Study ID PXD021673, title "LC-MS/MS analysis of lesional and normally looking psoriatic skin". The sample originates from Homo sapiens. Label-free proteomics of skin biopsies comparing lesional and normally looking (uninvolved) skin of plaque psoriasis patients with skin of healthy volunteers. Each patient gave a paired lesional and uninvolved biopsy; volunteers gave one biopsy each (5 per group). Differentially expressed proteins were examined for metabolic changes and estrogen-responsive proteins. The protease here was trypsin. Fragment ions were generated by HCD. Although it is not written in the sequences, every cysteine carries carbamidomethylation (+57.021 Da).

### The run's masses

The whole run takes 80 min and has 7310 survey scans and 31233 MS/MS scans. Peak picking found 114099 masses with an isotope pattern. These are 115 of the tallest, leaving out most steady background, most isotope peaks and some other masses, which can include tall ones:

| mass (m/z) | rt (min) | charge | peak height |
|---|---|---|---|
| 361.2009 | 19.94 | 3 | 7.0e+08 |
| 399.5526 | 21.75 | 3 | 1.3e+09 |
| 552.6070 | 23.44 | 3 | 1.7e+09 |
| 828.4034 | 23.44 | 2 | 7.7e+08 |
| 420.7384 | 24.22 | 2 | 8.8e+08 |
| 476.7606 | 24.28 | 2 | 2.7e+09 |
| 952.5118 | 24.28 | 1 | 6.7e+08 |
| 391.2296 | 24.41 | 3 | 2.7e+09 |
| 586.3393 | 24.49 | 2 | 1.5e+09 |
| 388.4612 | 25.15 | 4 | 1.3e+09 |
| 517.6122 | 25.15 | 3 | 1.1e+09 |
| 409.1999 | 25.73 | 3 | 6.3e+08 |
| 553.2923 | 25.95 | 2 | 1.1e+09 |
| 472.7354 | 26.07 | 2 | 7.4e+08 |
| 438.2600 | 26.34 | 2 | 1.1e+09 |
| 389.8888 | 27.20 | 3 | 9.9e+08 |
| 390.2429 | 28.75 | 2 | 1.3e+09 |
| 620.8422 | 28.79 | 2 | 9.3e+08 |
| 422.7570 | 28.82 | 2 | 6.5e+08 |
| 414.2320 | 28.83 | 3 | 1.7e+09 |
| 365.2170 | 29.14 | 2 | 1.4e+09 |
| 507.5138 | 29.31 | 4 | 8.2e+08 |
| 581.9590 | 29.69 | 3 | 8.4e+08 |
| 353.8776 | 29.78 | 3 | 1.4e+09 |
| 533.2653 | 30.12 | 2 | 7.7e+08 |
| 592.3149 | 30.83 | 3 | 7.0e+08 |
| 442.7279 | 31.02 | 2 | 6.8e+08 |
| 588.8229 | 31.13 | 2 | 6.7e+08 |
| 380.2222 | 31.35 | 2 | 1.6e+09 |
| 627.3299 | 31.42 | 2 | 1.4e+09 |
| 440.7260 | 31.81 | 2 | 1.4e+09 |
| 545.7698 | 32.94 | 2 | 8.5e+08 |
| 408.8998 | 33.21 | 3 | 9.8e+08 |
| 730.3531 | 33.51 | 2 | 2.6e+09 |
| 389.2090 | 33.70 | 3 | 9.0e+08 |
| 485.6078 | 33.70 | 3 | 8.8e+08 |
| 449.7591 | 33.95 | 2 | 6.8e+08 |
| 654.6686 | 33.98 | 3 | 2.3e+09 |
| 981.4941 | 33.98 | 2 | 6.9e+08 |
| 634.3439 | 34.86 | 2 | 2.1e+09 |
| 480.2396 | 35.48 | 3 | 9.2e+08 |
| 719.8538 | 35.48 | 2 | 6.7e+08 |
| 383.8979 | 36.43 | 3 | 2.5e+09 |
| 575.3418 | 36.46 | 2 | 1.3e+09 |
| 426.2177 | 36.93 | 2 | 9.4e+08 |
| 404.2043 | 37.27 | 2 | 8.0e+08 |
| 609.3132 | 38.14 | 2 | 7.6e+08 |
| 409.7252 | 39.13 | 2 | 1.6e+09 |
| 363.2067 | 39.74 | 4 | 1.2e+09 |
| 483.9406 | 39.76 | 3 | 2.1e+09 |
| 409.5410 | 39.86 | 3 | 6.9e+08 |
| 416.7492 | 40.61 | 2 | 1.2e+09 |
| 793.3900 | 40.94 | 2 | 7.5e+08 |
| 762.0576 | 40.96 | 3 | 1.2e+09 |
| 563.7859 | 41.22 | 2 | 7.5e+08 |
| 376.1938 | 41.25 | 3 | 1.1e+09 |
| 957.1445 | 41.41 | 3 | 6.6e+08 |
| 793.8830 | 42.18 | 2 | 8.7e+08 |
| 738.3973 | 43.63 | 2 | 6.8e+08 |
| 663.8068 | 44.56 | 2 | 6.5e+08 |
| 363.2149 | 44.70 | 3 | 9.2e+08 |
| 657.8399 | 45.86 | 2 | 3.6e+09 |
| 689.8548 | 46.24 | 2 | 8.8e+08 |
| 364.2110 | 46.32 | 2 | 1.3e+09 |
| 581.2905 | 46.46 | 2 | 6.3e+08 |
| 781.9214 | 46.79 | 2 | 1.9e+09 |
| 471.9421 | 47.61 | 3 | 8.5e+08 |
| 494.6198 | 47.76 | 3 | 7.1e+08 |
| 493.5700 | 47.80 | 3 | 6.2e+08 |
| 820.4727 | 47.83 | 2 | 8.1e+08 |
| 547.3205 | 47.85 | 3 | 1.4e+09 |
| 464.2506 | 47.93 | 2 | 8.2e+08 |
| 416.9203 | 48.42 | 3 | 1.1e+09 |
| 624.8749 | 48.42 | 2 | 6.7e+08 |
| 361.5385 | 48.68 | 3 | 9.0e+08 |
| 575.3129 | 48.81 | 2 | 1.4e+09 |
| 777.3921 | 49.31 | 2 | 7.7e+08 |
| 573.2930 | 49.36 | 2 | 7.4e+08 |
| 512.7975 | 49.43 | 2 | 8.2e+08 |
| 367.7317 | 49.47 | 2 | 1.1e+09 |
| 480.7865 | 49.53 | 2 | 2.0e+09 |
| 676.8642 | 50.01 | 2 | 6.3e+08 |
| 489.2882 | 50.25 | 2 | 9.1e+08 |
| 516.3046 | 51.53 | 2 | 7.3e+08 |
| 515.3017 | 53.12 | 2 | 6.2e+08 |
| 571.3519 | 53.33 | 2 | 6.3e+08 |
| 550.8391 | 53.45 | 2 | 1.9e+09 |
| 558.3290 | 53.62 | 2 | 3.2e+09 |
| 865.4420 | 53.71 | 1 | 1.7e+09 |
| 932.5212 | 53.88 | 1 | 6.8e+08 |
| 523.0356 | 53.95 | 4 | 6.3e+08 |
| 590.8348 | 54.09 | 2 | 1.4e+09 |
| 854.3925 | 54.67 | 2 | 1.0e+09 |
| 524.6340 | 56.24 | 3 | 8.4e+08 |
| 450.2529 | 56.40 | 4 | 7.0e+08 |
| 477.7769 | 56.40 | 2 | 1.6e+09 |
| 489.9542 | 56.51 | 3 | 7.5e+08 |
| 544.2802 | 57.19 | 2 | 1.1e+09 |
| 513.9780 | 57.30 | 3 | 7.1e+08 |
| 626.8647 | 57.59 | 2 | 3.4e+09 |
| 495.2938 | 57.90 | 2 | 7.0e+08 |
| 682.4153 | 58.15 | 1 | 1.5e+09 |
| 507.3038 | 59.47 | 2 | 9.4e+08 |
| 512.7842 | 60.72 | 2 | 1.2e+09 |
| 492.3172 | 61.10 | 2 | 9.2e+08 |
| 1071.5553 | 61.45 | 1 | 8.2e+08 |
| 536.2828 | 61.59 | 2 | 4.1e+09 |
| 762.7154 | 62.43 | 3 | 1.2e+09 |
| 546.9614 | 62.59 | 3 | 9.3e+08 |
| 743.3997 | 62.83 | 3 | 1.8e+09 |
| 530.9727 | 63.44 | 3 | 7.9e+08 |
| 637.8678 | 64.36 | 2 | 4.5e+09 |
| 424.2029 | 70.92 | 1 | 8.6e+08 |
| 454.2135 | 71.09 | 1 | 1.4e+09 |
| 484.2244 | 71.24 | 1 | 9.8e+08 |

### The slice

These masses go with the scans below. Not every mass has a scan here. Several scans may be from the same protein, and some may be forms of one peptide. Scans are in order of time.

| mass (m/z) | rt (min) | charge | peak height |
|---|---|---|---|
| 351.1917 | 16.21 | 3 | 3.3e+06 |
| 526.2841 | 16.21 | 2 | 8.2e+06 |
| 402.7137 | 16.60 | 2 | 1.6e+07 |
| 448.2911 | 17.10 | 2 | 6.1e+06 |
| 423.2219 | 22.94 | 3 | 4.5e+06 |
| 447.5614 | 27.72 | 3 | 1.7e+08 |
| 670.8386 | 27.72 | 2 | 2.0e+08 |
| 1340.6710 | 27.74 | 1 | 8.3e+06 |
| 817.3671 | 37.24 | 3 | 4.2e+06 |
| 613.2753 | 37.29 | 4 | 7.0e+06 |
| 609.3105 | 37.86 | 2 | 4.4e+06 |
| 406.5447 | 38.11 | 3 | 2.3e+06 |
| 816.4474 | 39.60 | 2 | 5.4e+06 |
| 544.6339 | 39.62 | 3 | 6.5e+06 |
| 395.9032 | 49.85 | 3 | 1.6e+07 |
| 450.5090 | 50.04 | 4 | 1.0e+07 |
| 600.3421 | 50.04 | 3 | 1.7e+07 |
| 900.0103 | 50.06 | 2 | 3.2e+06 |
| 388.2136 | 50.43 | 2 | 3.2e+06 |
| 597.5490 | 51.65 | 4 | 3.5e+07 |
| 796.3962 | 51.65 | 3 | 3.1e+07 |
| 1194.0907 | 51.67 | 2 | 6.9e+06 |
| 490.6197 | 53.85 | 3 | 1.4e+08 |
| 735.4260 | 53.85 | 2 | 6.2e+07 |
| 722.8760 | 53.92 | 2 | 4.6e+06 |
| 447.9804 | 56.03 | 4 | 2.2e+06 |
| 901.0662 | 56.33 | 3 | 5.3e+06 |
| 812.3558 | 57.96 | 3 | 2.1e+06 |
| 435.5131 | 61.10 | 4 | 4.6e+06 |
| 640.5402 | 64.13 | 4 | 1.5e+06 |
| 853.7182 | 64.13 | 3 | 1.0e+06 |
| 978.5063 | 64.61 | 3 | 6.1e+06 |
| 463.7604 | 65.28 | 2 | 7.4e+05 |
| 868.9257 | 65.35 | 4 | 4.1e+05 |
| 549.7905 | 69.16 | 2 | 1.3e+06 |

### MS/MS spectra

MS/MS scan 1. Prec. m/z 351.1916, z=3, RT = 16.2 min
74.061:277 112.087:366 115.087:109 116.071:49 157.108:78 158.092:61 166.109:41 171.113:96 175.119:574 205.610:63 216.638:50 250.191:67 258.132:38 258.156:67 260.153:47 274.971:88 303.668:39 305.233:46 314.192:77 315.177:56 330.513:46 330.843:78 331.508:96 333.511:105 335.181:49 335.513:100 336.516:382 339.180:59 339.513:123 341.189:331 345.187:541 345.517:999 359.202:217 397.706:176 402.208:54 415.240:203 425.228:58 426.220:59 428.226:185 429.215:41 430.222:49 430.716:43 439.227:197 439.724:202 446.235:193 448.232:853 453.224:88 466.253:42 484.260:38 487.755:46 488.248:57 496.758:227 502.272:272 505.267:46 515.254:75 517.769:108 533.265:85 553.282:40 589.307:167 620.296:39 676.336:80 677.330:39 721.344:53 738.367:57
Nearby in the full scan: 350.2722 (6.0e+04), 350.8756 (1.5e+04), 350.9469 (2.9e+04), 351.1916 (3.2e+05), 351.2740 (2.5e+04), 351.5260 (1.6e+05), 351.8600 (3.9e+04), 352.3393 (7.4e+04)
Peak assignments:
immonium T: 74.061
immonium R-NH3: 112.087
y1-H2O: 157.108
y1-NH3: 158.092
y1: 175.119
y3 2+: 216.638
b5-H2O 2+: 258.132
b2: 258.156
y4 2+: 260.153
y5 2+: 303.668
y2-NH3: 314.192
b3-H2O: 341.189
parent-H2O 3+: 345.187
parent-NH3 3+: 345.517
b3: 359.202
y7 2+: 397.706
y3-NH3: 415.240
b4-H2O: 428.226
b4-NH3: 429.215
b8-H2O 2+: 430.222
b8-NH3 2+: 430.716
b8 2+: 439.227
y8-NH3 2+: 439.724
b4: 446.235
y8 2+: 448.232
y4-NH3: 502.272
b5-H2O: 515.254
b5: 533.265
y5-NH3: 589.307
b6: 620.296
y6-NH3: 676.336
b7: 721.344
Interpretation: RTTSSSTRR
Reliability: 0.99
Source protein: Keratin, type II cytoskeletal 1 (KRT1, P04264) (or a close relative)

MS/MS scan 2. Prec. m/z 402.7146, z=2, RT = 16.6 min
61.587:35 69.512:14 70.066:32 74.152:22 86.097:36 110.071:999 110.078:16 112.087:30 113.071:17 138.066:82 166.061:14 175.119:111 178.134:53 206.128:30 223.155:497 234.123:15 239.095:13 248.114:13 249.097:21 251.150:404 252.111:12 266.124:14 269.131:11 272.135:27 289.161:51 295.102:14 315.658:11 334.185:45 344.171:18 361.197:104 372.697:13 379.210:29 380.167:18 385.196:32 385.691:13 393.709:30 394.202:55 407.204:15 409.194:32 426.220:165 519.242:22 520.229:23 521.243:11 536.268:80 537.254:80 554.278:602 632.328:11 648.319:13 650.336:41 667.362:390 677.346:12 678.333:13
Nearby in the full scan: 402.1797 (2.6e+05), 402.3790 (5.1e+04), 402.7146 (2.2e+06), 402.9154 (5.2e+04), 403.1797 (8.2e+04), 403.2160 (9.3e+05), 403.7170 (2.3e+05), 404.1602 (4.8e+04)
Peak assignments:
immonium L/I: 86.097
immonium H: 110.071
immonium R-NH3: 112.087
y1: 175.119
a2: 223.155
b2: 251.150
int(HN): 252.111
y5-NH3 2+: 269.131
b6 2+: 315.658
y6 2+: 334.185
int(HNGA): 380.167
parent-H2O 2+: 393.709
parent-NH3 2+: 394.202
y5-NH3: 537.254
y5: 554.278
y6-NH3: 650.336
y6: 667.362
Interpretation: HLHNGAR
Reliability: 0.55
Source protein: Protein APCDD1 (APCDD1, Q8J025), if the peptide is right

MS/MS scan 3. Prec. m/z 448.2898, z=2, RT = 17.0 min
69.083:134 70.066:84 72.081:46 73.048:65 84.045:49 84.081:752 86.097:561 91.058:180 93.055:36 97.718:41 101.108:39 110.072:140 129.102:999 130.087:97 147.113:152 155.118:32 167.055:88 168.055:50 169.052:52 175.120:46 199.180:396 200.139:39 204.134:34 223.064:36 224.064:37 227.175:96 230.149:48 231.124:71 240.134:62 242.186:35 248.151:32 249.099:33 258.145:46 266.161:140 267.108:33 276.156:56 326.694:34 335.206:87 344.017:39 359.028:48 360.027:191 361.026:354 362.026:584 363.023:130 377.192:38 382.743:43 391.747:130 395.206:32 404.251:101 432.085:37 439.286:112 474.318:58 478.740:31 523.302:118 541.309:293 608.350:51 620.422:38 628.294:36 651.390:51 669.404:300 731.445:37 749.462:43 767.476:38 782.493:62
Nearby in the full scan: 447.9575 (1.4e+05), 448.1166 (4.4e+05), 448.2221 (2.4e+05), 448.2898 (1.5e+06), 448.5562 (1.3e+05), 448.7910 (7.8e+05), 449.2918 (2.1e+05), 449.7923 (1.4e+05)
Peak assignments:
immonium E-H2O: 84.045
immonium K-NH3: 84.081
immonium L/I: 86.097
immonium K: 101.108
immonium H: 110.072
y1-H2O: 129.102
y1-NH3: 130.087
y1: 147.113
a2: 199.180
b2: 227.175
y2-H2O: 258.145
y2: 276.156
y5-NH3 2+: 326.694
y5 2+: 335.206
int(HKE-H2O): 377.192
y6-H2O 2+: 382.743
y6 2+: 391.747
int(HKE): 395.206
y3: 404.251
parent-H2O 2+: 439.286
b4-H2O: 474.318
y4-H2O: 523.302
y4: 541.309
b5: 620.422
y5-H2O: 651.390
y5: 669.404
b6: 749.462
y6: 782.493
Interpretation: LLKHKEK
Reliability: 0.99
Source protein: Ran-specific GTPase-activating protein (RANBP1, P43487)

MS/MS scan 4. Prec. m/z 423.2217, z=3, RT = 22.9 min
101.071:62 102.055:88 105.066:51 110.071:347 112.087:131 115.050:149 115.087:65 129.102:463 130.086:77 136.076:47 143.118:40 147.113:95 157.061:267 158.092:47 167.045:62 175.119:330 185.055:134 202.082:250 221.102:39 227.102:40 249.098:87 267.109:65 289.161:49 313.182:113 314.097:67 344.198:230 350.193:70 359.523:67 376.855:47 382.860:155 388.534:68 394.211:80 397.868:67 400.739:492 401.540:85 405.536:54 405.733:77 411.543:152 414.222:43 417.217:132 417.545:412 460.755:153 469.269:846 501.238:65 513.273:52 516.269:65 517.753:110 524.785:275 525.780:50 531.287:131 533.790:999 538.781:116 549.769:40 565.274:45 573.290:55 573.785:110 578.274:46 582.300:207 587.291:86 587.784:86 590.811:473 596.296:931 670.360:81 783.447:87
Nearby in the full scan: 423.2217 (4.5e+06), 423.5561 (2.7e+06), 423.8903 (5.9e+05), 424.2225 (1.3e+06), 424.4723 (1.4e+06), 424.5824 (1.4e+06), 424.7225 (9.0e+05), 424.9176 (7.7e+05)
Peak assignments:
immonium E: 102.055
immonium H: 110.071
immonium R-NH3: 112.087
y1-NH3: 158.092
y1: 175.119
b2-NH3: 185.055
b2: 202.082
int(EH-H2O): 249.098
int(EH): 267.109
y2: 289.161
y7 3+: 313.182
b3-NH3: 314.097
y5 2+: 344.198
y9 3+: 394.211
y6 2+: 400.739
parent-H2O 3+: 417.217
parent-NH3 3+: 417.545
y7-NH3 2+: 460.755
y7 2+: 469.269
y4-H2O: 513.273
y8-H2O 2+: 524.785
y4: 531.287
y8 2+: 533.790
y9-NH3 2+: 582.300
y9 2+: 590.811
y5-NH3: 670.360
y6-NH3: 783.447
Interpretation: SNEHIRELNR
Reliability: 0.99
Source protein: Annexin A11 (ANXA11, P50995)

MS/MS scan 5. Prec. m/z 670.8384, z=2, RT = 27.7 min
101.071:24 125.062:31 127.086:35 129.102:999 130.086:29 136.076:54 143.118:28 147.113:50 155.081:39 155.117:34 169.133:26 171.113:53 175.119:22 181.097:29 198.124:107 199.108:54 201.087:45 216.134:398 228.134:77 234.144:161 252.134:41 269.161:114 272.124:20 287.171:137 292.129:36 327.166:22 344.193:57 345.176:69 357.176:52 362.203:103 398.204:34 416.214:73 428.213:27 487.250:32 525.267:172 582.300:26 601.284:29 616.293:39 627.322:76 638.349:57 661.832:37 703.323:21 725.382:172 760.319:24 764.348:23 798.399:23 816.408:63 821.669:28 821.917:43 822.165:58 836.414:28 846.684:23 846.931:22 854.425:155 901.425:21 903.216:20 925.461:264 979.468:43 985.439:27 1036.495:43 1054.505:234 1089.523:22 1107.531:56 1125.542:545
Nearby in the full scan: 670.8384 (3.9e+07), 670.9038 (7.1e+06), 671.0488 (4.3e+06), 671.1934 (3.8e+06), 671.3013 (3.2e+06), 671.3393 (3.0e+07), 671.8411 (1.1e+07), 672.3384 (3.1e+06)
Peak assignments:
immonium Q: 101.071
y1-H2O: 129.102
y1-NH3: 130.086
immonium Y: 136.076
y1: 147.113
b2-H2O: 198.124
b2-NH3: 199.108
int(AE): 201.087
b2: 216.134
y2: 234.144
b3-H2O: 269.161
int(AEA): 272.124
b3: 287.171
int(YQ): 292.129
y3-H2O: 344.193
y3-NH3: 345.176
y3: 362.203
b4-H2O: 398.204
b4: 416.214
b5: 487.250
y4: 525.267
b6: 616.293
y11 2+: 627.322
y5: 638.349
parent-H2O 2+: 661.832
b7: 703.323
y6: 725.382
b8-H2O: 798.399
b8: 816.408
y7-H2O: 836.414
y7: 854.425
y8: 925.461
b9: 979.468
y9-H2O: 1036.495
y9: 1054.505
b10-H2O: 1089.523
b10: 1107.531
y10: 1125.542
Interpretation: SKAEAESLYQSK
Reliability: 0.99
Source protein: Keratin, type II cytoskeletal 1 (KRT1, P04264) (or a close relative)

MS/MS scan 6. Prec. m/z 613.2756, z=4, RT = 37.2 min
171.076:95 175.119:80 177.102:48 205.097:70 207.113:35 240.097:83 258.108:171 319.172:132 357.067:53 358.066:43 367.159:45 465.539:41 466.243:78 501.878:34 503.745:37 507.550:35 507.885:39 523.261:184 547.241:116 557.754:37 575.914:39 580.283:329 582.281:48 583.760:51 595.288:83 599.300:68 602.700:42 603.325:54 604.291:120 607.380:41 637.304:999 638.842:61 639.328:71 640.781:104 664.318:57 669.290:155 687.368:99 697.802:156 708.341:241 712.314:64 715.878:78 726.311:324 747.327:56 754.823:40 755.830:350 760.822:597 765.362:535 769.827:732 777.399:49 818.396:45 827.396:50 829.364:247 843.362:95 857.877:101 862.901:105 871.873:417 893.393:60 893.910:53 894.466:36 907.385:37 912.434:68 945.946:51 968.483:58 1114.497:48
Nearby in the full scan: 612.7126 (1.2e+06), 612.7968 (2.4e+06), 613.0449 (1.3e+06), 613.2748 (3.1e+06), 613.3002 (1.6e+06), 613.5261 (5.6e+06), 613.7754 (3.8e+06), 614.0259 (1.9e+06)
Peak assignments:
y1: 175.119
int(FG-CO): 177.102
int(FG): 205.097
y3: 319.172
b16 3+: 465.539
y4: 466.243
b11 2+: 503.745
y5: 523.261
y6: 580.283
b12 2+: 583.760
y7: 637.304
b14 2+: 640.781
b15 2+: 669.290
b16 2+: 697.802
y8: 708.341
b17 2+: 726.311
b18-H2O 2+: 760.822
y9: 765.362
b18 2+: 769.827
b19 2+: 843.362
b20 2+: 871.873
b21 2+: 907.385
y10: 912.434
Interpretation: RSGGGGGRFSSCGGGGGSFGAGGGFGSR
Reliability: 0.99
Source protein: Keratin, type II cytoskeletal 1 (KRT1, P04264) (or a close relative)

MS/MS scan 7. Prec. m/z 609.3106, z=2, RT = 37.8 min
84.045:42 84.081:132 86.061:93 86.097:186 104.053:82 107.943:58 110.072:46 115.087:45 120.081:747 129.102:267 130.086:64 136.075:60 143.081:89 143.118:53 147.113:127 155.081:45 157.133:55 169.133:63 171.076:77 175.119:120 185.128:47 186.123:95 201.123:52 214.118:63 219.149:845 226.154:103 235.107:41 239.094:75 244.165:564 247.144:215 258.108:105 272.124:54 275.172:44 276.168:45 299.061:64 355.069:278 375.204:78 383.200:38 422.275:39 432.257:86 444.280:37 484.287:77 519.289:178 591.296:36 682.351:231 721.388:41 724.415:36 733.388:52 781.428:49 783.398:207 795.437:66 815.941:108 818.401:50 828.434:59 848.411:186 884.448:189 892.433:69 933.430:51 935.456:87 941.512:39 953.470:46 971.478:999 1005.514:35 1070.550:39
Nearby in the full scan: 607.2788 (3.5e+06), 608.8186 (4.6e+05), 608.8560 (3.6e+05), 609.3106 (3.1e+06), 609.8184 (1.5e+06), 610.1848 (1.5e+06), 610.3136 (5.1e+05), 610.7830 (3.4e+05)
Peak assignments:
immonium F: 120.081
immonium Y: 136.075
y1: 175.119
int(VT): 201.123
a2: 219.149
b2: 247.144
y2: 276.168
y7-H2O 2+: 383.200
y4: 432.257
y5: 519.289
y6: 682.351
y7: 783.398
y8: 884.448
y9-H2O: 953.470
y9: 971.478
y10: 1070.550
Interpretation: FVSTTYSGVTR
Reliability: 0.99
Source protein: Keratin, type II cytoskeletal 1 (KRT1, P04264) (or a close relative)

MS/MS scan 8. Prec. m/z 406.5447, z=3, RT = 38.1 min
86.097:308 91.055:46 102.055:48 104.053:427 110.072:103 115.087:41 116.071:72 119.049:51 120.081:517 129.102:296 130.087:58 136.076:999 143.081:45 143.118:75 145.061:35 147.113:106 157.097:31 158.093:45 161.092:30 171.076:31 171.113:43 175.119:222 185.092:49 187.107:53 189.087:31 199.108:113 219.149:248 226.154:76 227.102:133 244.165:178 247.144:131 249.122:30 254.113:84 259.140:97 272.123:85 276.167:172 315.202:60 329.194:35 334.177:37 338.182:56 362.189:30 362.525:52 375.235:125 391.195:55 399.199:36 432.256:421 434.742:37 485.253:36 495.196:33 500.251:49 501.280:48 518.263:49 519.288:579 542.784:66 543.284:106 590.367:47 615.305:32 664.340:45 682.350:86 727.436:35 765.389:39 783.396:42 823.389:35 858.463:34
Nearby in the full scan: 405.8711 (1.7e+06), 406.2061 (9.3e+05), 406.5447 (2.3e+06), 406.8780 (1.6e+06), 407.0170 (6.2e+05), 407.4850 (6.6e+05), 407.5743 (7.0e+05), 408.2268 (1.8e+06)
Same neutral mass as scan 7, in a different charge state and at about the same time. The peaks in common include that scan's b2, y1, y2, y4, y5, y6 and y7.
Peak assignments:
immonium F: 120.081
int(GV-CO): 129.102
immonium Y: 136.076
int(SG): 145.061
int(GV): 157.097
y1-NH3: 158.093
int(ST-CO): 161.092
int(ST-H2O): 171.076
y1: 175.119
int(VS): 187.107
int(ST): 189.087
a2: 219.149
b2: 247.144
y2-NH3: 259.140
y2: 276.167
b3: 334.177
y3: 375.235
y4: 432.256
y5-H2O: 501.280
b5-H2O: 518.263
y5: 519.288
y6-H2O: 664.340
y6: 682.350
y7-H2O: 765.389
y7: 783.396
Interpretation: FVSTTYSGVTR
Reliability: 0.99
Source protein: Keratin, type II cytoskeletal 1 (KRT1, P04264) (or a close relative)

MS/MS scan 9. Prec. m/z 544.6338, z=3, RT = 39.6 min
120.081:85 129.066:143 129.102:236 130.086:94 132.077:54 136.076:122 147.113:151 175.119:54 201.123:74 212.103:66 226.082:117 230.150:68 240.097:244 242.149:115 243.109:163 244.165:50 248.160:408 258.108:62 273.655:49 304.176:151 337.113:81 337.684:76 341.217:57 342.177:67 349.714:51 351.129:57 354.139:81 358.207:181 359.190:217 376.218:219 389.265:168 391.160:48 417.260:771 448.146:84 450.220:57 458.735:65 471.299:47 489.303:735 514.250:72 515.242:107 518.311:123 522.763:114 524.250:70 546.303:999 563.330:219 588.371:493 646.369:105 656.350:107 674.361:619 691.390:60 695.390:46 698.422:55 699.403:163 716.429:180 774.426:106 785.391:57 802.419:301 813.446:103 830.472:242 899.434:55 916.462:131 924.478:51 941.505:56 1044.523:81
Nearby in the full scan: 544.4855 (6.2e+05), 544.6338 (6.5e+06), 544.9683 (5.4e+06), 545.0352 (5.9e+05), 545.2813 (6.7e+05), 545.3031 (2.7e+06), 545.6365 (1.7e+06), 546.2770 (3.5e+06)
Peak assignments:
immonium F: 120.081
y1-H2O: 129.102
y1-NH3: 130.086
y1: 147.113
y2-H2O: 230.150
int(EQ-H2O): 240.097
int(LQ): 242.149
int(QN): 243.109
y2: 248.160
int(EQ): 258.108
b4 2+: 273.655
b2: 304.176
b5 2+: 337.684
int(QVL): 341.217
int(NQV): 342.177
y6-H2O 2+: 349.714
y3-H2O: 358.207
y3-NH3: 359.190
y3: 376.218
a3: 389.265
b3: 417.260
b7-NH3 2+: 450.220
b7 2+: 458.735
y4: 489.303
b8-NH3 2+: 514.250
a4: 518.311
b8 2+: 522.763
b4: 546.303
y5: 588.371
a5: 646.369
b5-H2O: 656.350
b5: 674.361
y6-H2O: 698.422
y6-NH3: 699.403
y6: 716.429
a6: 774.426
b6-NH3: 785.391
b6: 802.419
y7-NH3: 813.446
y7: 830.472
b7-NH3: 899.434
b7: 916.462
y8-NH3: 941.505
b8: 1044.523
Interpretation: RFLEQQNQVLQTK
Reliability: 0.99
Source protein: Keratin, type II cytoskeletal 1 (KRT1, P04264) (or a close relative)

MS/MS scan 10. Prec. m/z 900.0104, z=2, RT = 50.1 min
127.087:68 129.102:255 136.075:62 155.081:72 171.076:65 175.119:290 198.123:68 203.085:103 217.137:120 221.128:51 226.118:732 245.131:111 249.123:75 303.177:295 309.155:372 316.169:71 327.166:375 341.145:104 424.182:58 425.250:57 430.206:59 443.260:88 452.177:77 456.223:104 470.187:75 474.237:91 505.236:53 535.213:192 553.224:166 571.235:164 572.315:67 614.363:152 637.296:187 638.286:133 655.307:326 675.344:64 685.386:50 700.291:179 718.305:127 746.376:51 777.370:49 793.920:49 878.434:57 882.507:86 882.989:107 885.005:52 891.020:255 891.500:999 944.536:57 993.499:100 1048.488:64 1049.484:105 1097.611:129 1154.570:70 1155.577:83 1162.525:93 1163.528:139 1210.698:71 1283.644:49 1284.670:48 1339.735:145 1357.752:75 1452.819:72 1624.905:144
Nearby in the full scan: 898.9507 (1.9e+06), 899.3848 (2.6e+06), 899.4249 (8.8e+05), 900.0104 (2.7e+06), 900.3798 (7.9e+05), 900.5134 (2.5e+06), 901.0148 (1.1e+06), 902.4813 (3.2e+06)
Peak assignments:
y1: 175.119
y2: 303.177
b4-H2O: 425.250
b4: 443.260
y10 2+: 614.363
b6: 685.386
parent-NH3 2+: 891.500
y9-NH3: 1097.611
y10-NH3: 1210.698
y11-NH3: 1339.735
y12-NH3: 1452.819
b14: 1624.905
Interpretation: NSKIEISELNRVIQR
Reliability: 0.90
Source protein: Keratin, type II cytoskeletal 1 (KRT1, P04264) (or a close relative)

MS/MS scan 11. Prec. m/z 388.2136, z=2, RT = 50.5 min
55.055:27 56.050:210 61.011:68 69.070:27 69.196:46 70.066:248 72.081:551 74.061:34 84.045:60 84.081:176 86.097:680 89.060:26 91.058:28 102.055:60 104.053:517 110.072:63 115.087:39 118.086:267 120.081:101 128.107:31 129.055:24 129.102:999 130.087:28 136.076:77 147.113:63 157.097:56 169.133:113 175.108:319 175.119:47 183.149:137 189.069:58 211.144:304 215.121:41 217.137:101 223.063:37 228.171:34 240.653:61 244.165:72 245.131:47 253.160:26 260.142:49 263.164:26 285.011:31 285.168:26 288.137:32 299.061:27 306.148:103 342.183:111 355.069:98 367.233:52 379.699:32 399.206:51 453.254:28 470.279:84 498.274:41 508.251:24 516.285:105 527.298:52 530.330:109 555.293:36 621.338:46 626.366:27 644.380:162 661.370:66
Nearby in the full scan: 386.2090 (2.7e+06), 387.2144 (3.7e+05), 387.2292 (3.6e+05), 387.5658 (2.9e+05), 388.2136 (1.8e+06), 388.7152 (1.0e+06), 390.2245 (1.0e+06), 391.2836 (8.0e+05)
Peak assignments:
immonium P: 70.066
immonium V: 72.081
immonium K-NH3: 84.081
immonium L/I: 86.097
immonium M: 104.053
y1: 118.086
y2-H2O: 157.097
y2: 175.108
int(PL-CO): 183.149
int(MG): 189.069
int(PL): 211.144
int(LM-CO): 217.137
int(LM): 245.131
b2: 260.142
y3-H2O: 288.137
y3: 306.148
int(PLM): 342.183
parent-NH3 2+: 379.699
int(PLMG): 399.206
b4-NH3: 453.254
b4: 470.279
y5: 516.285
y6: 644.380
Interpretation: MKPLMGV
Reliability: 0.95
Source protein: Protein-L-isoaspartate(D-aspartate) O-methyltransferase (PCMT1, P22061)

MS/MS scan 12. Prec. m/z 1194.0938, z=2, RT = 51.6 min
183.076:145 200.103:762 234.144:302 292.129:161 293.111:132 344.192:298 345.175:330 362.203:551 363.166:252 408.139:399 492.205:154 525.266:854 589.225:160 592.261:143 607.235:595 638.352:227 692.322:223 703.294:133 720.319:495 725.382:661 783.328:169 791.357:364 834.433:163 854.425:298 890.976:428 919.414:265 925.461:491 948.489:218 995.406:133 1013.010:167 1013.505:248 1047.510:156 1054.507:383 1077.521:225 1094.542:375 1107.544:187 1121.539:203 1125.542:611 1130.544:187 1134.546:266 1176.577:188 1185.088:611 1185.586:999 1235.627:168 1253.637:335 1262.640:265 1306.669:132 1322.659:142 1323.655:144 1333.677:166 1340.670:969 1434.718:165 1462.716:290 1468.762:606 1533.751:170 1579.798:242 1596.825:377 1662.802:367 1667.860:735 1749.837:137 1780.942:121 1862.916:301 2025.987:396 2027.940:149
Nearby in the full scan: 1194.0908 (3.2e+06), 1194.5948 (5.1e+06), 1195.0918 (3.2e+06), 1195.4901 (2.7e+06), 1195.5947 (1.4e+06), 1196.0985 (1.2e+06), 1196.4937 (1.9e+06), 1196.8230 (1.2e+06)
Against scan 5, the neutral mass is about 1046.51 Da heavier. Shared peaks include scan 5's y3, y4, y5, y6, y7, y8, y9 and y10. Moved by the same mass: that scan's b2 to 1262.640 (b11 here), b3 to 1333.677 (b12 here), b4 to 1462.716 (b13 here), b5 to 1533.751 (b14 here), b6 to 1662.802 (b15 here).
Peak assignments:
b2-NH3: 183.076
b2: 200.103
y2: 234.144
int(QY): 292.129
int(YE): 293.111
y3-H2O: 344.192
y3-NH3: 345.175
y3: 362.203
b3: 363.166
int(YED): 408.139
b4: 492.205
y4: 525.266
b5-H2O: 589.225
b5: 607.235
y5: 638.352
a6: 692.322
b6-NH3: 703.294
b6: 720.319
y6: 725.382
b7: 791.357
y15 2+: 834.433
y7: 854.425
y16 2+: 890.976
b8: 919.414
y8: 925.461
y17 2+: 948.489
y18 2+: 1013.010
y18 2+ 13C: 1013.505
b9: 1047.510
y9: 1054.507
b19 2+: 1077.521
y19 2+: 1094.542
y10: 1125.542
b10: 1134.546
parent-H2O 2+: 1185.088
parent-NH3 2+: 1185.586
y11-H2O: 1235.627
y11: 1253.637
b11: 1262.640
y12-H2O: 1322.659
y12-H2O 13C: 1323.655
b12: 1333.677
y12: 1340.670
a13: 1434.718
b13: 1462.716
y13: 1468.762
b14: 1533.751
y14-NH3: 1579.798
y14: 1596.825
b15: 1662.802
y15: 1667.860
b16: 1749.837
y16: 1780.942
b17: 1862.916
b18: 2025.987
Interpretation: AQYEDIAQKSKAEAESLYQSK
Reliability: 0.99
Source protein: Keratin, type II cytoskeletal 1 (KRT1, P04264) (or a close relative)

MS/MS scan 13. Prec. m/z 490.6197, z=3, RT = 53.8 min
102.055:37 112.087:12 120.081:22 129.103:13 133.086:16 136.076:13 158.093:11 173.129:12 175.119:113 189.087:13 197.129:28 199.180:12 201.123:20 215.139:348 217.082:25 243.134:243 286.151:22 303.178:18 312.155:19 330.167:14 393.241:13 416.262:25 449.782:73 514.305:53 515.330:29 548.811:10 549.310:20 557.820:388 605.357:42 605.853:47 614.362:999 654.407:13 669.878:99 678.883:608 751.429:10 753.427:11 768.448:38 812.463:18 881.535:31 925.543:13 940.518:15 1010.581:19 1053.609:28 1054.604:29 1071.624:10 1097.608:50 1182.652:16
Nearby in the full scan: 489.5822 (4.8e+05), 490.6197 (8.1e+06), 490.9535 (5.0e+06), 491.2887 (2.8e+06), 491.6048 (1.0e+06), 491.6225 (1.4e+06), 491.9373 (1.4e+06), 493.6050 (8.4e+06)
Compared with scan 10, the neutral mass is about 329.17 Da lighter. Shared peaks include scan 10's y1, y2 and y10 2+.
Peak assignments:
immonium E: 102.055
immonium R-NH3: 112.087
y1-NH3: 158.093
int(IS-CO): 173.129
y1: 175.119
int(SE-CO): 189.087
int(IS): 201.123
a2: 215.139
int(SE): 217.082
b2: 243.134
y2-NH3: 286.151
y2: 303.178
int(EIS-H2O): 312.155
int(EIS): 330.167
y6 2+: 393.241
y3: 416.262
y7 2+: 449.782
y8 2+: 514.305
y4: 515.330
y9-H2O 2+: 548.811
y9-NH3 2+: 549.310
y9 2+: 557.820
y10-H2O 2+: 605.357
y10-NH3 2+: 605.853
y10 2+: 614.362
y5-NH3: 654.407
y11-H2O 2+: 669.878
y11 2+: 678.883
y6-NH3: 768.448
y7-NH3: 881.535
y8-NH3: 1010.581
y9-NH3: 1097.608
Interpretation: IEISELNRVIQR
Reliability: 0.99
Source protein: Keratin, type II cytoskeletal 1 (KRT1, P04264) (or a close relative)

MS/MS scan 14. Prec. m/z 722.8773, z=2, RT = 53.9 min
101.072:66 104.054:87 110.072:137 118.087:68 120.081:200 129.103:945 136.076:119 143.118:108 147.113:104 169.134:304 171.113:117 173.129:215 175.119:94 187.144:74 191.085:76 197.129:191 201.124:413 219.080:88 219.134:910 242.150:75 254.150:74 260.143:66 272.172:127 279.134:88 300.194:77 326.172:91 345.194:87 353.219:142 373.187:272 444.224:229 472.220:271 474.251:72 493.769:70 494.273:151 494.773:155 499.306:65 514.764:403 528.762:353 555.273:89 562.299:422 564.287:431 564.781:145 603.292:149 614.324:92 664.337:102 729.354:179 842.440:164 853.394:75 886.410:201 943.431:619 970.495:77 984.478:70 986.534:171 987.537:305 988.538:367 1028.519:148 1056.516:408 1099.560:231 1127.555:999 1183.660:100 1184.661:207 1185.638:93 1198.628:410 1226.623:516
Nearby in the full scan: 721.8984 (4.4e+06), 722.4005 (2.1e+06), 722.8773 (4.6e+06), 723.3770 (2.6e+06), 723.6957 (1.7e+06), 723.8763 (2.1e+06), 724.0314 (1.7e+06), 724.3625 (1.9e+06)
Peak assignments:
immonium M: 104.054
y1: 118.087
int(GL-CO): 143.118
int(GL): 171.113
a2: 191.085
y2-H2O: 201.124
b2: 219.080
y2: 219.134
int(GLA): 242.150
y3-H2O: 300.194
b9 2+: 472.220
b4: 474.251
b10 2+: 528.762
b11-H2O 2+: 555.273
b5: 603.292
b13 2+: 664.337
b8: 886.410
b9: 943.431
a10: 1028.519
b10: 1056.516
a11: 1099.560
b11: 1127.555
a12: 1198.628
b12: 1226.623
Interpretation: SMVREPGEGLAVTV
Reliability: 0.99
Source protein: Procollagen C-endopeptidase enhancer 1 (PCOLCE, Q15113)

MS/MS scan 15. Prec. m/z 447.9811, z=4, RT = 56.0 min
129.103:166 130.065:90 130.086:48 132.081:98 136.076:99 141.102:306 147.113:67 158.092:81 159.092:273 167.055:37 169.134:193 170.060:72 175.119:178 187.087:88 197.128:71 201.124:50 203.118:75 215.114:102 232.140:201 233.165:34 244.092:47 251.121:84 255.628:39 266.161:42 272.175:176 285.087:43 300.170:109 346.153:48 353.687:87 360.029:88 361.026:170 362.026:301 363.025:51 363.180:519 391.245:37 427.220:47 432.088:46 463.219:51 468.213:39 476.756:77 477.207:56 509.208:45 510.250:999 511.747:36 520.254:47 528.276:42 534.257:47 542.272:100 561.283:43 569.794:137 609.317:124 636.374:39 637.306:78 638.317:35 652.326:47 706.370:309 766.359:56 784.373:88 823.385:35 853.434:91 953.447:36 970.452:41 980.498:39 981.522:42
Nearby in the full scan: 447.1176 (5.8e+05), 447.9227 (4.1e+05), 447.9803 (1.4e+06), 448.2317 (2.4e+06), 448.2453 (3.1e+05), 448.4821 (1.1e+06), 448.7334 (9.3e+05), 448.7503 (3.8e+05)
Peak assignments:
y1-NH3: 158.092
immonium W: 159.092
int(PV-CO): 169.134
y1: 175.119
int(PV): 197.128
y2-NH3: 215.114
y2: 232.140
int(DQ): 244.092
y4 2+: 255.628
int(HK): 266.161
a2: 272.175
b2: 300.170
y3-NH3: 346.153
y6 2+: 353.687
y3: 363.180
y7 2+: 427.220
int(DQQH): 509.208
y4: 510.250
b8 2+: 542.272
y5: 609.317
y6: 706.370
y7: 853.434
Interpretation: LWDQQHKFPVFMGR
Reliability: 0.99
Source protein: Plasma protease C1 inhibitor (SERPING1, P05155)

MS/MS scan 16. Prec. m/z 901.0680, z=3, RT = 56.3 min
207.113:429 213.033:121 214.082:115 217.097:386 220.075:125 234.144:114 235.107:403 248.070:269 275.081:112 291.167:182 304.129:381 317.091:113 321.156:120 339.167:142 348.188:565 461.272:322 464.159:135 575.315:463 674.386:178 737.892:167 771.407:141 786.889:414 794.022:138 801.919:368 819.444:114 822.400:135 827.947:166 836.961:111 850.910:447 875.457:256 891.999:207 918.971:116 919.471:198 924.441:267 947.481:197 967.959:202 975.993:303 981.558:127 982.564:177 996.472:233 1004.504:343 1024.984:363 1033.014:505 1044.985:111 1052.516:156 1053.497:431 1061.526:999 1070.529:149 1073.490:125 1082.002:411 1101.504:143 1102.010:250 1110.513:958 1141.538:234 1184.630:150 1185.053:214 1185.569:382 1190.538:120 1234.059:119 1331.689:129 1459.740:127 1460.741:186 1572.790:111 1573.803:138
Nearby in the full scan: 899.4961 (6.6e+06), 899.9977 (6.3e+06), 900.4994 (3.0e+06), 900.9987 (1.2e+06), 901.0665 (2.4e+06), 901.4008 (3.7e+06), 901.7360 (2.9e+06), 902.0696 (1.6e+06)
Peak assignments:
a2: 207.113
b2-H2O: 217.097
int(SC-CO): 220.075
y2: 234.144
b2: 235.107
int(SC): 248.070
int(CGG): 275.081
y3: 291.167
b3-H2O: 304.129
y4: 348.188
y5: 461.272
b4-H2O: 464.159
y6: 575.315
y7: 674.386
y16-H3PO4 2+: 737.892
y16 2+: 786.889
y26 3+: 794.022
y18-H3PO4 2+: 801.919
y17 2+: 822.400
y18 2+: 850.910
y19-H3PO4 2+: 875.457
y20-H3PO4 2+: 918.971
y20-H3PO4 2+ 13C: 919.471
y19 2+: 924.441
y21-H3PO4 2+: 947.481
y20 2+: 967.959
y22-H3PO4 2+: 975.993
y21 2+: 996.472
y23-H3PO4 2+: 1004.504
y22 2+: 1024.984
y24-H3PO4 2+: 1033.014
y23-NH3 2+: 1044.985
y23 2+: 1053.497
y25-H3PO4 2+: 1061.526
y24-NH3 2+: 1073.490
y24 2+: 1082.002
y25-H2O 2+: 1101.504
y25-NH3 2+: 1102.010
y25 2+: 1110.513
y26-H3PO4 2+: 1141.538
y27-H3PO4 2+: 1185.053
y26 2+: 1190.538
y27 2+: 1234.059
Interpretation: FSSCGGGGGSFGAGGGFGS(+79.97)RSLVNLGGSK
Reliability: 0.50
Also possible: FSSCGGGGGSFGAGGGFGSRS(+79.97)LVNLGGSK (confidence 0.45)
Positional isomers that this scan does not fully resolve.
Source protein: Keratin, type II cytoskeletal 1 (KRT1, P04264) (or a close relative)

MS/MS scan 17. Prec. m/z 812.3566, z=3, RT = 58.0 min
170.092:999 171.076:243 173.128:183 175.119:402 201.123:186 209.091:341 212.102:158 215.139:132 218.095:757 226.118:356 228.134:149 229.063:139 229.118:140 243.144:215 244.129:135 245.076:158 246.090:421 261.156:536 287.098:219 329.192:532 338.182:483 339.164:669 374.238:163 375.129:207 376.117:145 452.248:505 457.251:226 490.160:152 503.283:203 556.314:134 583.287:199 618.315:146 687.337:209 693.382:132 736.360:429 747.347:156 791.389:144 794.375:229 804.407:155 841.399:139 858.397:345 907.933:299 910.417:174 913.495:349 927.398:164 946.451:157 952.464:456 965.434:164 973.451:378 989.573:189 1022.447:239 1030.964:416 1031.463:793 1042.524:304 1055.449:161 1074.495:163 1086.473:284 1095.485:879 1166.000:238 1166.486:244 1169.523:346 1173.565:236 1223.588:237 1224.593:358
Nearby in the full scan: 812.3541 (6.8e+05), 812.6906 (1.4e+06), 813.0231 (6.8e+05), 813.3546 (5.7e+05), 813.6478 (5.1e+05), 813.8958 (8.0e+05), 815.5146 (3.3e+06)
Peak assignments:
a2: 218.095
b2-NH3: 229.063
y2-H2O: 243.144
y2-NH3: 244.129
b2: 246.090
y2: 261.156
y3: 374.238
b3: 375.129
int(MQ(+0.98)D): 376.117
b4: 490.160
y4: 503.283
y5: 618.315
y11 2+: 736.360
y6: 747.347
y13 2+: 858.397
y14 2+: 907.933
y7: 910.417
y15 2+: 973.451
y16-NH3 2+: 1022.447
y16 2+: 1030.964
y16 2+ 13C: 1031.463
y17-H2O 2+: 1086.473
y17 2+: 1095.485
Interpretation: NMQ(+0.98)DMVEDYRNKYEDEINK
Reliability: 0.98
Source protein: Keratin, type II cytoskeletal 1 (KRT1, P04264) (or a close relative)

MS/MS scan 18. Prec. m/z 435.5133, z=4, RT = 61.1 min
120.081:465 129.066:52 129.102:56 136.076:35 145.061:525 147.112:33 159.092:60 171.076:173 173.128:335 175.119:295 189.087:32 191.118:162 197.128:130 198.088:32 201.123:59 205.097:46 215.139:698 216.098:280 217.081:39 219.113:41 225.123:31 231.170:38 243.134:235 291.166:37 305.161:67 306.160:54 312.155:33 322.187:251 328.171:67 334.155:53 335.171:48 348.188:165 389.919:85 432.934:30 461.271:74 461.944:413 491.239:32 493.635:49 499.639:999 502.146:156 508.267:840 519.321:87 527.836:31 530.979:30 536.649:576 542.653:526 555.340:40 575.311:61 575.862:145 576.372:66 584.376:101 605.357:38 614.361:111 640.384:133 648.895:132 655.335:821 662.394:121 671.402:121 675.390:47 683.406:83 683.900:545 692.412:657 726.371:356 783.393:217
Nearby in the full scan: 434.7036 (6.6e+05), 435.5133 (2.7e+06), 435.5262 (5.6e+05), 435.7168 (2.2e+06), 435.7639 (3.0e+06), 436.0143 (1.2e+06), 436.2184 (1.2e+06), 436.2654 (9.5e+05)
Against scan 13, this peptide measures about 269.19 Da heavier. Shared peaks include that scan's b2 and y1. Moved by the same mass, divided by the ion's charge: that scan's y6 2+ to 527.836 (y8 2+ here), y7 2+ to 584.376 (y9 2+ here), y8 2+ to 648.895 (y10 2+ here), y9 2+ to 692.412 (y11 2+ here).
Peak assignments:
int(IS-CO): 173.128
y1: 175.119
int(SE-CO): 189.087
int(IS): 201.123
a2: 215.139
int(SE): 217.081
b2-H2O: 225.123
b2: 243.134
y9 3+: 389.919
y10 3+: 432.934
y11 3+: 461.944
y12 3+: 499.639
y8-NH3 2+: 519.321
y8 2+: 527.836
y13 3+: 542.653
y4-NH3: 555.340
y9-NH3 2+: 575.862
y9 2+: 584.376
y10-NH3 2+: 640.384
y10 2+: 648.895
y11-H2O 2+: 683.406
y11-NH3 2+: 683.900
y11 2+: 692.412
Interpretation: IEISELNRVIQRLR
Reliability: 0.99
Source protein: Keratin, type II cytoskeletal 1 (KRT1, P04264) (or a close relative)

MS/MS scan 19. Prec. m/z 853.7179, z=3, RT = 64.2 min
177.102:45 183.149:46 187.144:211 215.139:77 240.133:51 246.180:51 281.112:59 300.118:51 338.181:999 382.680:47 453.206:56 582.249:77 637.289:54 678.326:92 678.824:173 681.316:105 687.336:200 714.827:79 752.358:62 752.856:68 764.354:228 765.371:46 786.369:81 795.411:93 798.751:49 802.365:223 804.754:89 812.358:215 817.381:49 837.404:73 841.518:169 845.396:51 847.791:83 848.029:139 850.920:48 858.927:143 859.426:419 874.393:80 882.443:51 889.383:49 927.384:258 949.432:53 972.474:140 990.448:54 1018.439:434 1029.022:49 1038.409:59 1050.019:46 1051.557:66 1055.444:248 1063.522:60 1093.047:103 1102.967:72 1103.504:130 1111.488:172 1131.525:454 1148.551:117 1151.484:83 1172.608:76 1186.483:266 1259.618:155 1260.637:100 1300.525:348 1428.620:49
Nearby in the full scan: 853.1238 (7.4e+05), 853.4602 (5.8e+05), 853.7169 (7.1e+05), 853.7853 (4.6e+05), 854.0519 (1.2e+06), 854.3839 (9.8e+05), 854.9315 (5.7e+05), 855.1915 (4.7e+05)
Peak assignments:
y2: 338.181
y3: 453.206
y4: 582.249
b12-H2O 2+: 678.326
b12-NH3 2+: 678.824
y5: 681.316
b6: 687.336
b13 2+: 752.856
y19 3+: 786.369
b7: 802.365
y6: 812.358
b15 2+: 874.393
y7: 927.384
a9: 990.448
b9: 1018.439
y8-NH3: 1038.409
y8: 1055.444
b19-NH3 2+: 1102.967
b19 2+: 1111.488
b10: 1131.525
y9: 1186.483
b11: 1259.618
y10: 1300.525
y11: 1428.620
Interpretation: SDQSRLDSELKNMQDMVEDYR
Reliability: 0.99
Source protein: Keratin, type II cytoskeletal 1 (KRT1, P04264) (or a close relative)

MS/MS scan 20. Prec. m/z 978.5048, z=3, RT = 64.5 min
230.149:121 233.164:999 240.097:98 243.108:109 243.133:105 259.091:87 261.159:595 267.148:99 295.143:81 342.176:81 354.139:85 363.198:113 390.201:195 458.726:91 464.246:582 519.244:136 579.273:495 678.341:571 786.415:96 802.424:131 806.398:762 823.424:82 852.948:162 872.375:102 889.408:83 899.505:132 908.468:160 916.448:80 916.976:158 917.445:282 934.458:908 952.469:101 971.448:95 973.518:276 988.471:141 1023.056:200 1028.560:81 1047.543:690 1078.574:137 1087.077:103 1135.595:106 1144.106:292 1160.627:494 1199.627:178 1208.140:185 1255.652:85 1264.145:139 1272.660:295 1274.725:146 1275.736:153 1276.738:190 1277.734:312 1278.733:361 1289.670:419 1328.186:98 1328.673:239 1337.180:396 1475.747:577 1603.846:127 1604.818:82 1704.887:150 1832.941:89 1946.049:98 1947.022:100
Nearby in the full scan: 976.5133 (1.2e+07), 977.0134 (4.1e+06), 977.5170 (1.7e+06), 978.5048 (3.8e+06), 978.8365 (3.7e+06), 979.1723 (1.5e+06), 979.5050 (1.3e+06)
Peak assignments:
int(TK): 230.149
a2: 233.164
int(QN): 243.108
int(LE): 243.133
int(EQ(+0.98)): 259.091
b2: 261.159
int(NQV): 342.176
y3: 363.198
b3: 390.201
y8-H2O 2+: 458.726
y4: 464.246
b4: 519.244
y5: 579.273
y6: 678.341
y13 2+: 802.424
y7: 806.398
y14 2+: 852.948
b7-NH3: 872.375
b7: 889.408
y15-NH3 2+: 908.468
y8-H2O: 916.448
y15 2+: 916.976
y8: 934.458
b8-NH3: 971.448
y16 2+: 973.518
b8: 988.471
y17 2+: 1023.056
y9: 1047.543
y18-NH3 2+: 1078.574
y18 2+: 1087.077
y19-NH3 2+: 1135.595
y19 2+: 1144.106
y10: 1160.627
y20-NH3 2+: 1199.627
y20 2+: 1208.140
y21-NH3 2+: 1264.145
y21 2+: 1272.660
y11: 1289.670
y22-NH3 2+: 1328.673
y22 2+: 1337.180
y12: 1475.747
y13: 1603.846
y14: 1704.887
y15: 1832.941
Interpretation: FLEQ(+0.98)QNQVLQTKWELLQQVDTSTR
Reliability: 0.98
Source protein: Keratin, type II cytoskeletal 1 (KRT1, P04264) (or a close relative)

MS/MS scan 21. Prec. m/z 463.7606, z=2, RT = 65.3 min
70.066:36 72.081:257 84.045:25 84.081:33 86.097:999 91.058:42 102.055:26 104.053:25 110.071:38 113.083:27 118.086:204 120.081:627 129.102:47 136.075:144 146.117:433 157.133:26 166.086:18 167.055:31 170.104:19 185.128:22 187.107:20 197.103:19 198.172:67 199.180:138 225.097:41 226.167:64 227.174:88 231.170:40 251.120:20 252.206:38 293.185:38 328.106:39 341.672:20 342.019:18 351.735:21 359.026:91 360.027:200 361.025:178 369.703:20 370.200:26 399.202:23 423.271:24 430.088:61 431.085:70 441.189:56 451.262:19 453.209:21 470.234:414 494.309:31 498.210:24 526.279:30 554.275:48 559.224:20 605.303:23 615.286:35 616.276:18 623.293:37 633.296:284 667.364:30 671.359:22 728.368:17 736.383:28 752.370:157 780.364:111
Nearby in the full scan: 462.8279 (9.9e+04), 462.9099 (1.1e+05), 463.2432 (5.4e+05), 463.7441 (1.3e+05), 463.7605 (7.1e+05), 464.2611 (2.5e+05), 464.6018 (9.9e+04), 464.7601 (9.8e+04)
Peak assignments: none made
Interpretation: no peptide assigned

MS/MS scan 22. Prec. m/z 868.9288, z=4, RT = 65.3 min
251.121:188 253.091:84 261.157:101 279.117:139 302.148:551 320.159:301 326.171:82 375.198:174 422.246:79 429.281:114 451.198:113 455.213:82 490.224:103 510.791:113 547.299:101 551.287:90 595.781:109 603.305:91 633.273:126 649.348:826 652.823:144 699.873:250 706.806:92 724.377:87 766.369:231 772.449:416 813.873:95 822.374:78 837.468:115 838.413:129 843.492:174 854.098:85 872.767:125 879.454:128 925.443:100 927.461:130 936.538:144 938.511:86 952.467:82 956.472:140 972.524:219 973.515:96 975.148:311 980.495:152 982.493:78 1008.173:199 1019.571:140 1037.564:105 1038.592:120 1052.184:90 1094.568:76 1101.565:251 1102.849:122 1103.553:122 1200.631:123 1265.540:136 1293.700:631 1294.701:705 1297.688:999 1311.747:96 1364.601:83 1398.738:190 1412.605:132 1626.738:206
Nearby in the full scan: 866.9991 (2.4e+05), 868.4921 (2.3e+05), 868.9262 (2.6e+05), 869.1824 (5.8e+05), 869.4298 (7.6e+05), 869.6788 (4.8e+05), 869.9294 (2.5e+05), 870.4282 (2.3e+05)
Peak assignments:
int(FM-CO): 251.121
int(FL): 261.157
int(FM): 279.117
b3-H2O: 302.148
b3: 320.159
int(PVE): 326.171
y8 2+: 422.246
b4: 451.198
int(PVEE): 455.213
y5: 547.299
y10 2+: 551.287
y12 2+: 649.348
y13 2+: 699.873
y7: 772.449
y8: 843.492
y23 3+: 872.767
y9: 972.524
y26 3+: 975.148
y27 3+: 1008.173
y10: 1101.565
y11: 1200.631
y12: 1297.688
y13: 1398.738
Interpretation: ATFMVGSYGPRPEEYEFLTPVEEAPKGMLAR
Reliability: 0.90
Source protein: Rho GDP-dissociation inhibitor 2 (ARHGDIB, P52566)

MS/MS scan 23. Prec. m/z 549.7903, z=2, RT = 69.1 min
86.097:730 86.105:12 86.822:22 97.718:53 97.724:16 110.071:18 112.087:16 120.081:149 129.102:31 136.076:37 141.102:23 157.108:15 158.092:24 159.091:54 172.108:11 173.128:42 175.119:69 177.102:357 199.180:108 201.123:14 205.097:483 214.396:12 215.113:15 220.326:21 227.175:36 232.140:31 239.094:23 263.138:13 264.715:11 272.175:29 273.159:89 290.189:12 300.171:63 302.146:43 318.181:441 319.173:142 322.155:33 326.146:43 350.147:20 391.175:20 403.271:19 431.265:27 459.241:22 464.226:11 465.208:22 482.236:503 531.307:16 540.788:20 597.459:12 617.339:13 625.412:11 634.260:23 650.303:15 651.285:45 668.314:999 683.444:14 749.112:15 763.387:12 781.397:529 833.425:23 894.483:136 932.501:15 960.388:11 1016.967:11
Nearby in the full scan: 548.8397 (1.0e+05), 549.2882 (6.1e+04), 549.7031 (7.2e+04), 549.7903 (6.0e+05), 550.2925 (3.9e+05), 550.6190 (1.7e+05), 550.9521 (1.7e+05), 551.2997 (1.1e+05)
Peak assignments:
immonium L/I: 86.097
immonium R-NH3: 112.087
immonium F: 120.081
immonium Y: 136.076
y1-H2O: 157.108
y1-NH3: 158.092
immonium W: 159.091
y1: 175.119
a2: 177.102
int(LL-CO): 199.180
b2: 205.097
y2-NH3: 215.113
int(LL): 227.175
y2: 232.140
a3: 290.189
b3-H2O: 300.171
y3-NH3: 302.146
b3: 318.181
y3: 319.173
int(WY-CO): 322.155
y5-NH3 2+: 326.146
int(WY): 350.147
a4: 403.271
b4: 431.265
y4-H2O: 464.226
y4-NH3: 465.208
y4: 482.236
parent-H2O 2+: 540.788
b5: 617.339
y5-H2O: 650.303
y5-NH3: 651.285
y5: 668.314
y6-H2O: 763.387
y6: 781.397
y7: 894.483
Interpretation: GFLLWYSGR
Reliability: 0.99
Source protein: Procollagen C-endopeptidase enhancer 1 (PCOLCE, Q15113)

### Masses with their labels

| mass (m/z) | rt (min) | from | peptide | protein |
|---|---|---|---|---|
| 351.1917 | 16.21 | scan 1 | RTTSSSTRR | KRT1 (or a close relative) |
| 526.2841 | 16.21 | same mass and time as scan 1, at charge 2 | RTTSSSTRR | KRT1 (or a close relative) |
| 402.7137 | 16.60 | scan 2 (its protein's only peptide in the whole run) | HLHNGAR (uncertain) | APCDD1, if the peptide is right (rests on one peptide) |
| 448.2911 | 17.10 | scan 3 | LLKHKEK | RANBP1 |
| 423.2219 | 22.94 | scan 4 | SNEHIRELNR | ANXA11 |
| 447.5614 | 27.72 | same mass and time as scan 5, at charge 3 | SKAEAESLYQSK | KRT1 (or a close relative) |
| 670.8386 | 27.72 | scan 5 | SKAEAESLYQSK | KRT1 (or a close relative) |
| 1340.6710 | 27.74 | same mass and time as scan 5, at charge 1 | SKAEAESLYQSK | KRT1 (or a close relative) |
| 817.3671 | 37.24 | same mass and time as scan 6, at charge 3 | RSGGGGGRFSSCGGGGGSFGAGGGFGSR | KRT1 (or a close relative) |
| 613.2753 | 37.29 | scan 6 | RSGGGGGRFSSCGGGGGSFGAGGGFGSR | KRT1 (or a close relative) |
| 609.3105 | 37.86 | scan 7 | FVSTTYSGVTR | KRT1 (or a close relative) |
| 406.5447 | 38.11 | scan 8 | FVSTTYSGVTR | KRT1 (or a close relative) |
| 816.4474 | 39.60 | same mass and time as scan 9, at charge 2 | RFLEQQNQVLQTK | KRT1 (or a close relative) |
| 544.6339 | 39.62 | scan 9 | RFLEQQNQVLQTK | KRT1 (or a close relative) |
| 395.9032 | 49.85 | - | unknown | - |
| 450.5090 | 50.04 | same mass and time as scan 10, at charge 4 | NSKIEISELNRVIQR | KRT1 (or a close relative) |
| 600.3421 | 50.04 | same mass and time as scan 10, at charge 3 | NSKIEISELNRVIQR | KRT1 (or a close relative) |
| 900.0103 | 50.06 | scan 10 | NSKIEISELNRVIQR | KRT1 (or a close relative) |
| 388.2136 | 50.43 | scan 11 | MKPLMGV | PCMT1 |
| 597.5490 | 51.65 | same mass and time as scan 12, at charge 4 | AQYEDIAQKSKAEAESLYQSK | KRT1 (or a close relative) |
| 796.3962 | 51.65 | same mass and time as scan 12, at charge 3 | AQYEDIAQKSKAEAESLYQSK | KRT1 (or a close relative) |
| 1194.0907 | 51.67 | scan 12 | AQYEDIAQKSKAEAESLYQSK | KRT1 (or a close relative) |
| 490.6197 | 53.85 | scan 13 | IEISELNRVIQR | KRT1 (or a close relative) |
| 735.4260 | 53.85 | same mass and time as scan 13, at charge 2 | IEISELNRVIQR | KRT1 (or a close relative) |
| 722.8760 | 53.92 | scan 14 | SMVREPGEGLAVTV | PCOLCE |
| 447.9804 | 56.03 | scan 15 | LWDQQHKFPVFMGR | SERPING1 |
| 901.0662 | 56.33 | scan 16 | FSSCGGGGGSFGAGGGFGS(+79.97)RSLVNLGGSK (site uncertain) | KRT1 (or a close relative) |
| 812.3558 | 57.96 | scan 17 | NMQ(+0.98)DMVEDYRNKYEDEINK | KRT1 (or a close relative) |
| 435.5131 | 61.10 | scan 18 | IEISELNRVIQRLR | KRT1 (or a close relative) |
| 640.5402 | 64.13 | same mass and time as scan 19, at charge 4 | SDQSRLDSELKNMQDMVEDYR | KRT1 (or a close relative) |
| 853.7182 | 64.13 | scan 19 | SDQSRLDSELKNMQDMVEDYR | KRT1 (or a close relative) |
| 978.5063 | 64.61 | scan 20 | FLEQ(+0.98)QNQVLQTKWELLQQVDTSTR | KRT1 (or a close relative) |
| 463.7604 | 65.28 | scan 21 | unknown | - |
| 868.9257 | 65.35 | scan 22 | ATFMVGSYGPRPEEYEFLTPVEEAPKGMLAR | ARHGDIB |
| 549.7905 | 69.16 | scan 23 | GFLLWYSGR | PCOLCE |

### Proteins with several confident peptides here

- Scans 1, 5, 6, 7, 8, 9, 10, 12, 13, 16, 17, 18, 19 and 20: 13 peptides of Keratin, type II cytoskeletal 1 (KRT1, P04264). These scans cover residues 30-74, 199-223, 247-276, 356-376, 393-409 and 634-644 of its 644 residues. 2 of the peptides could also come from a close relative.
- Scans 14 and 23: 2 peptides of Procollagen C-endopeptidase enhancer 1 (PCOLCE, Q15113). These scans cover residues 141-149 and 345-358 of its 449 residues.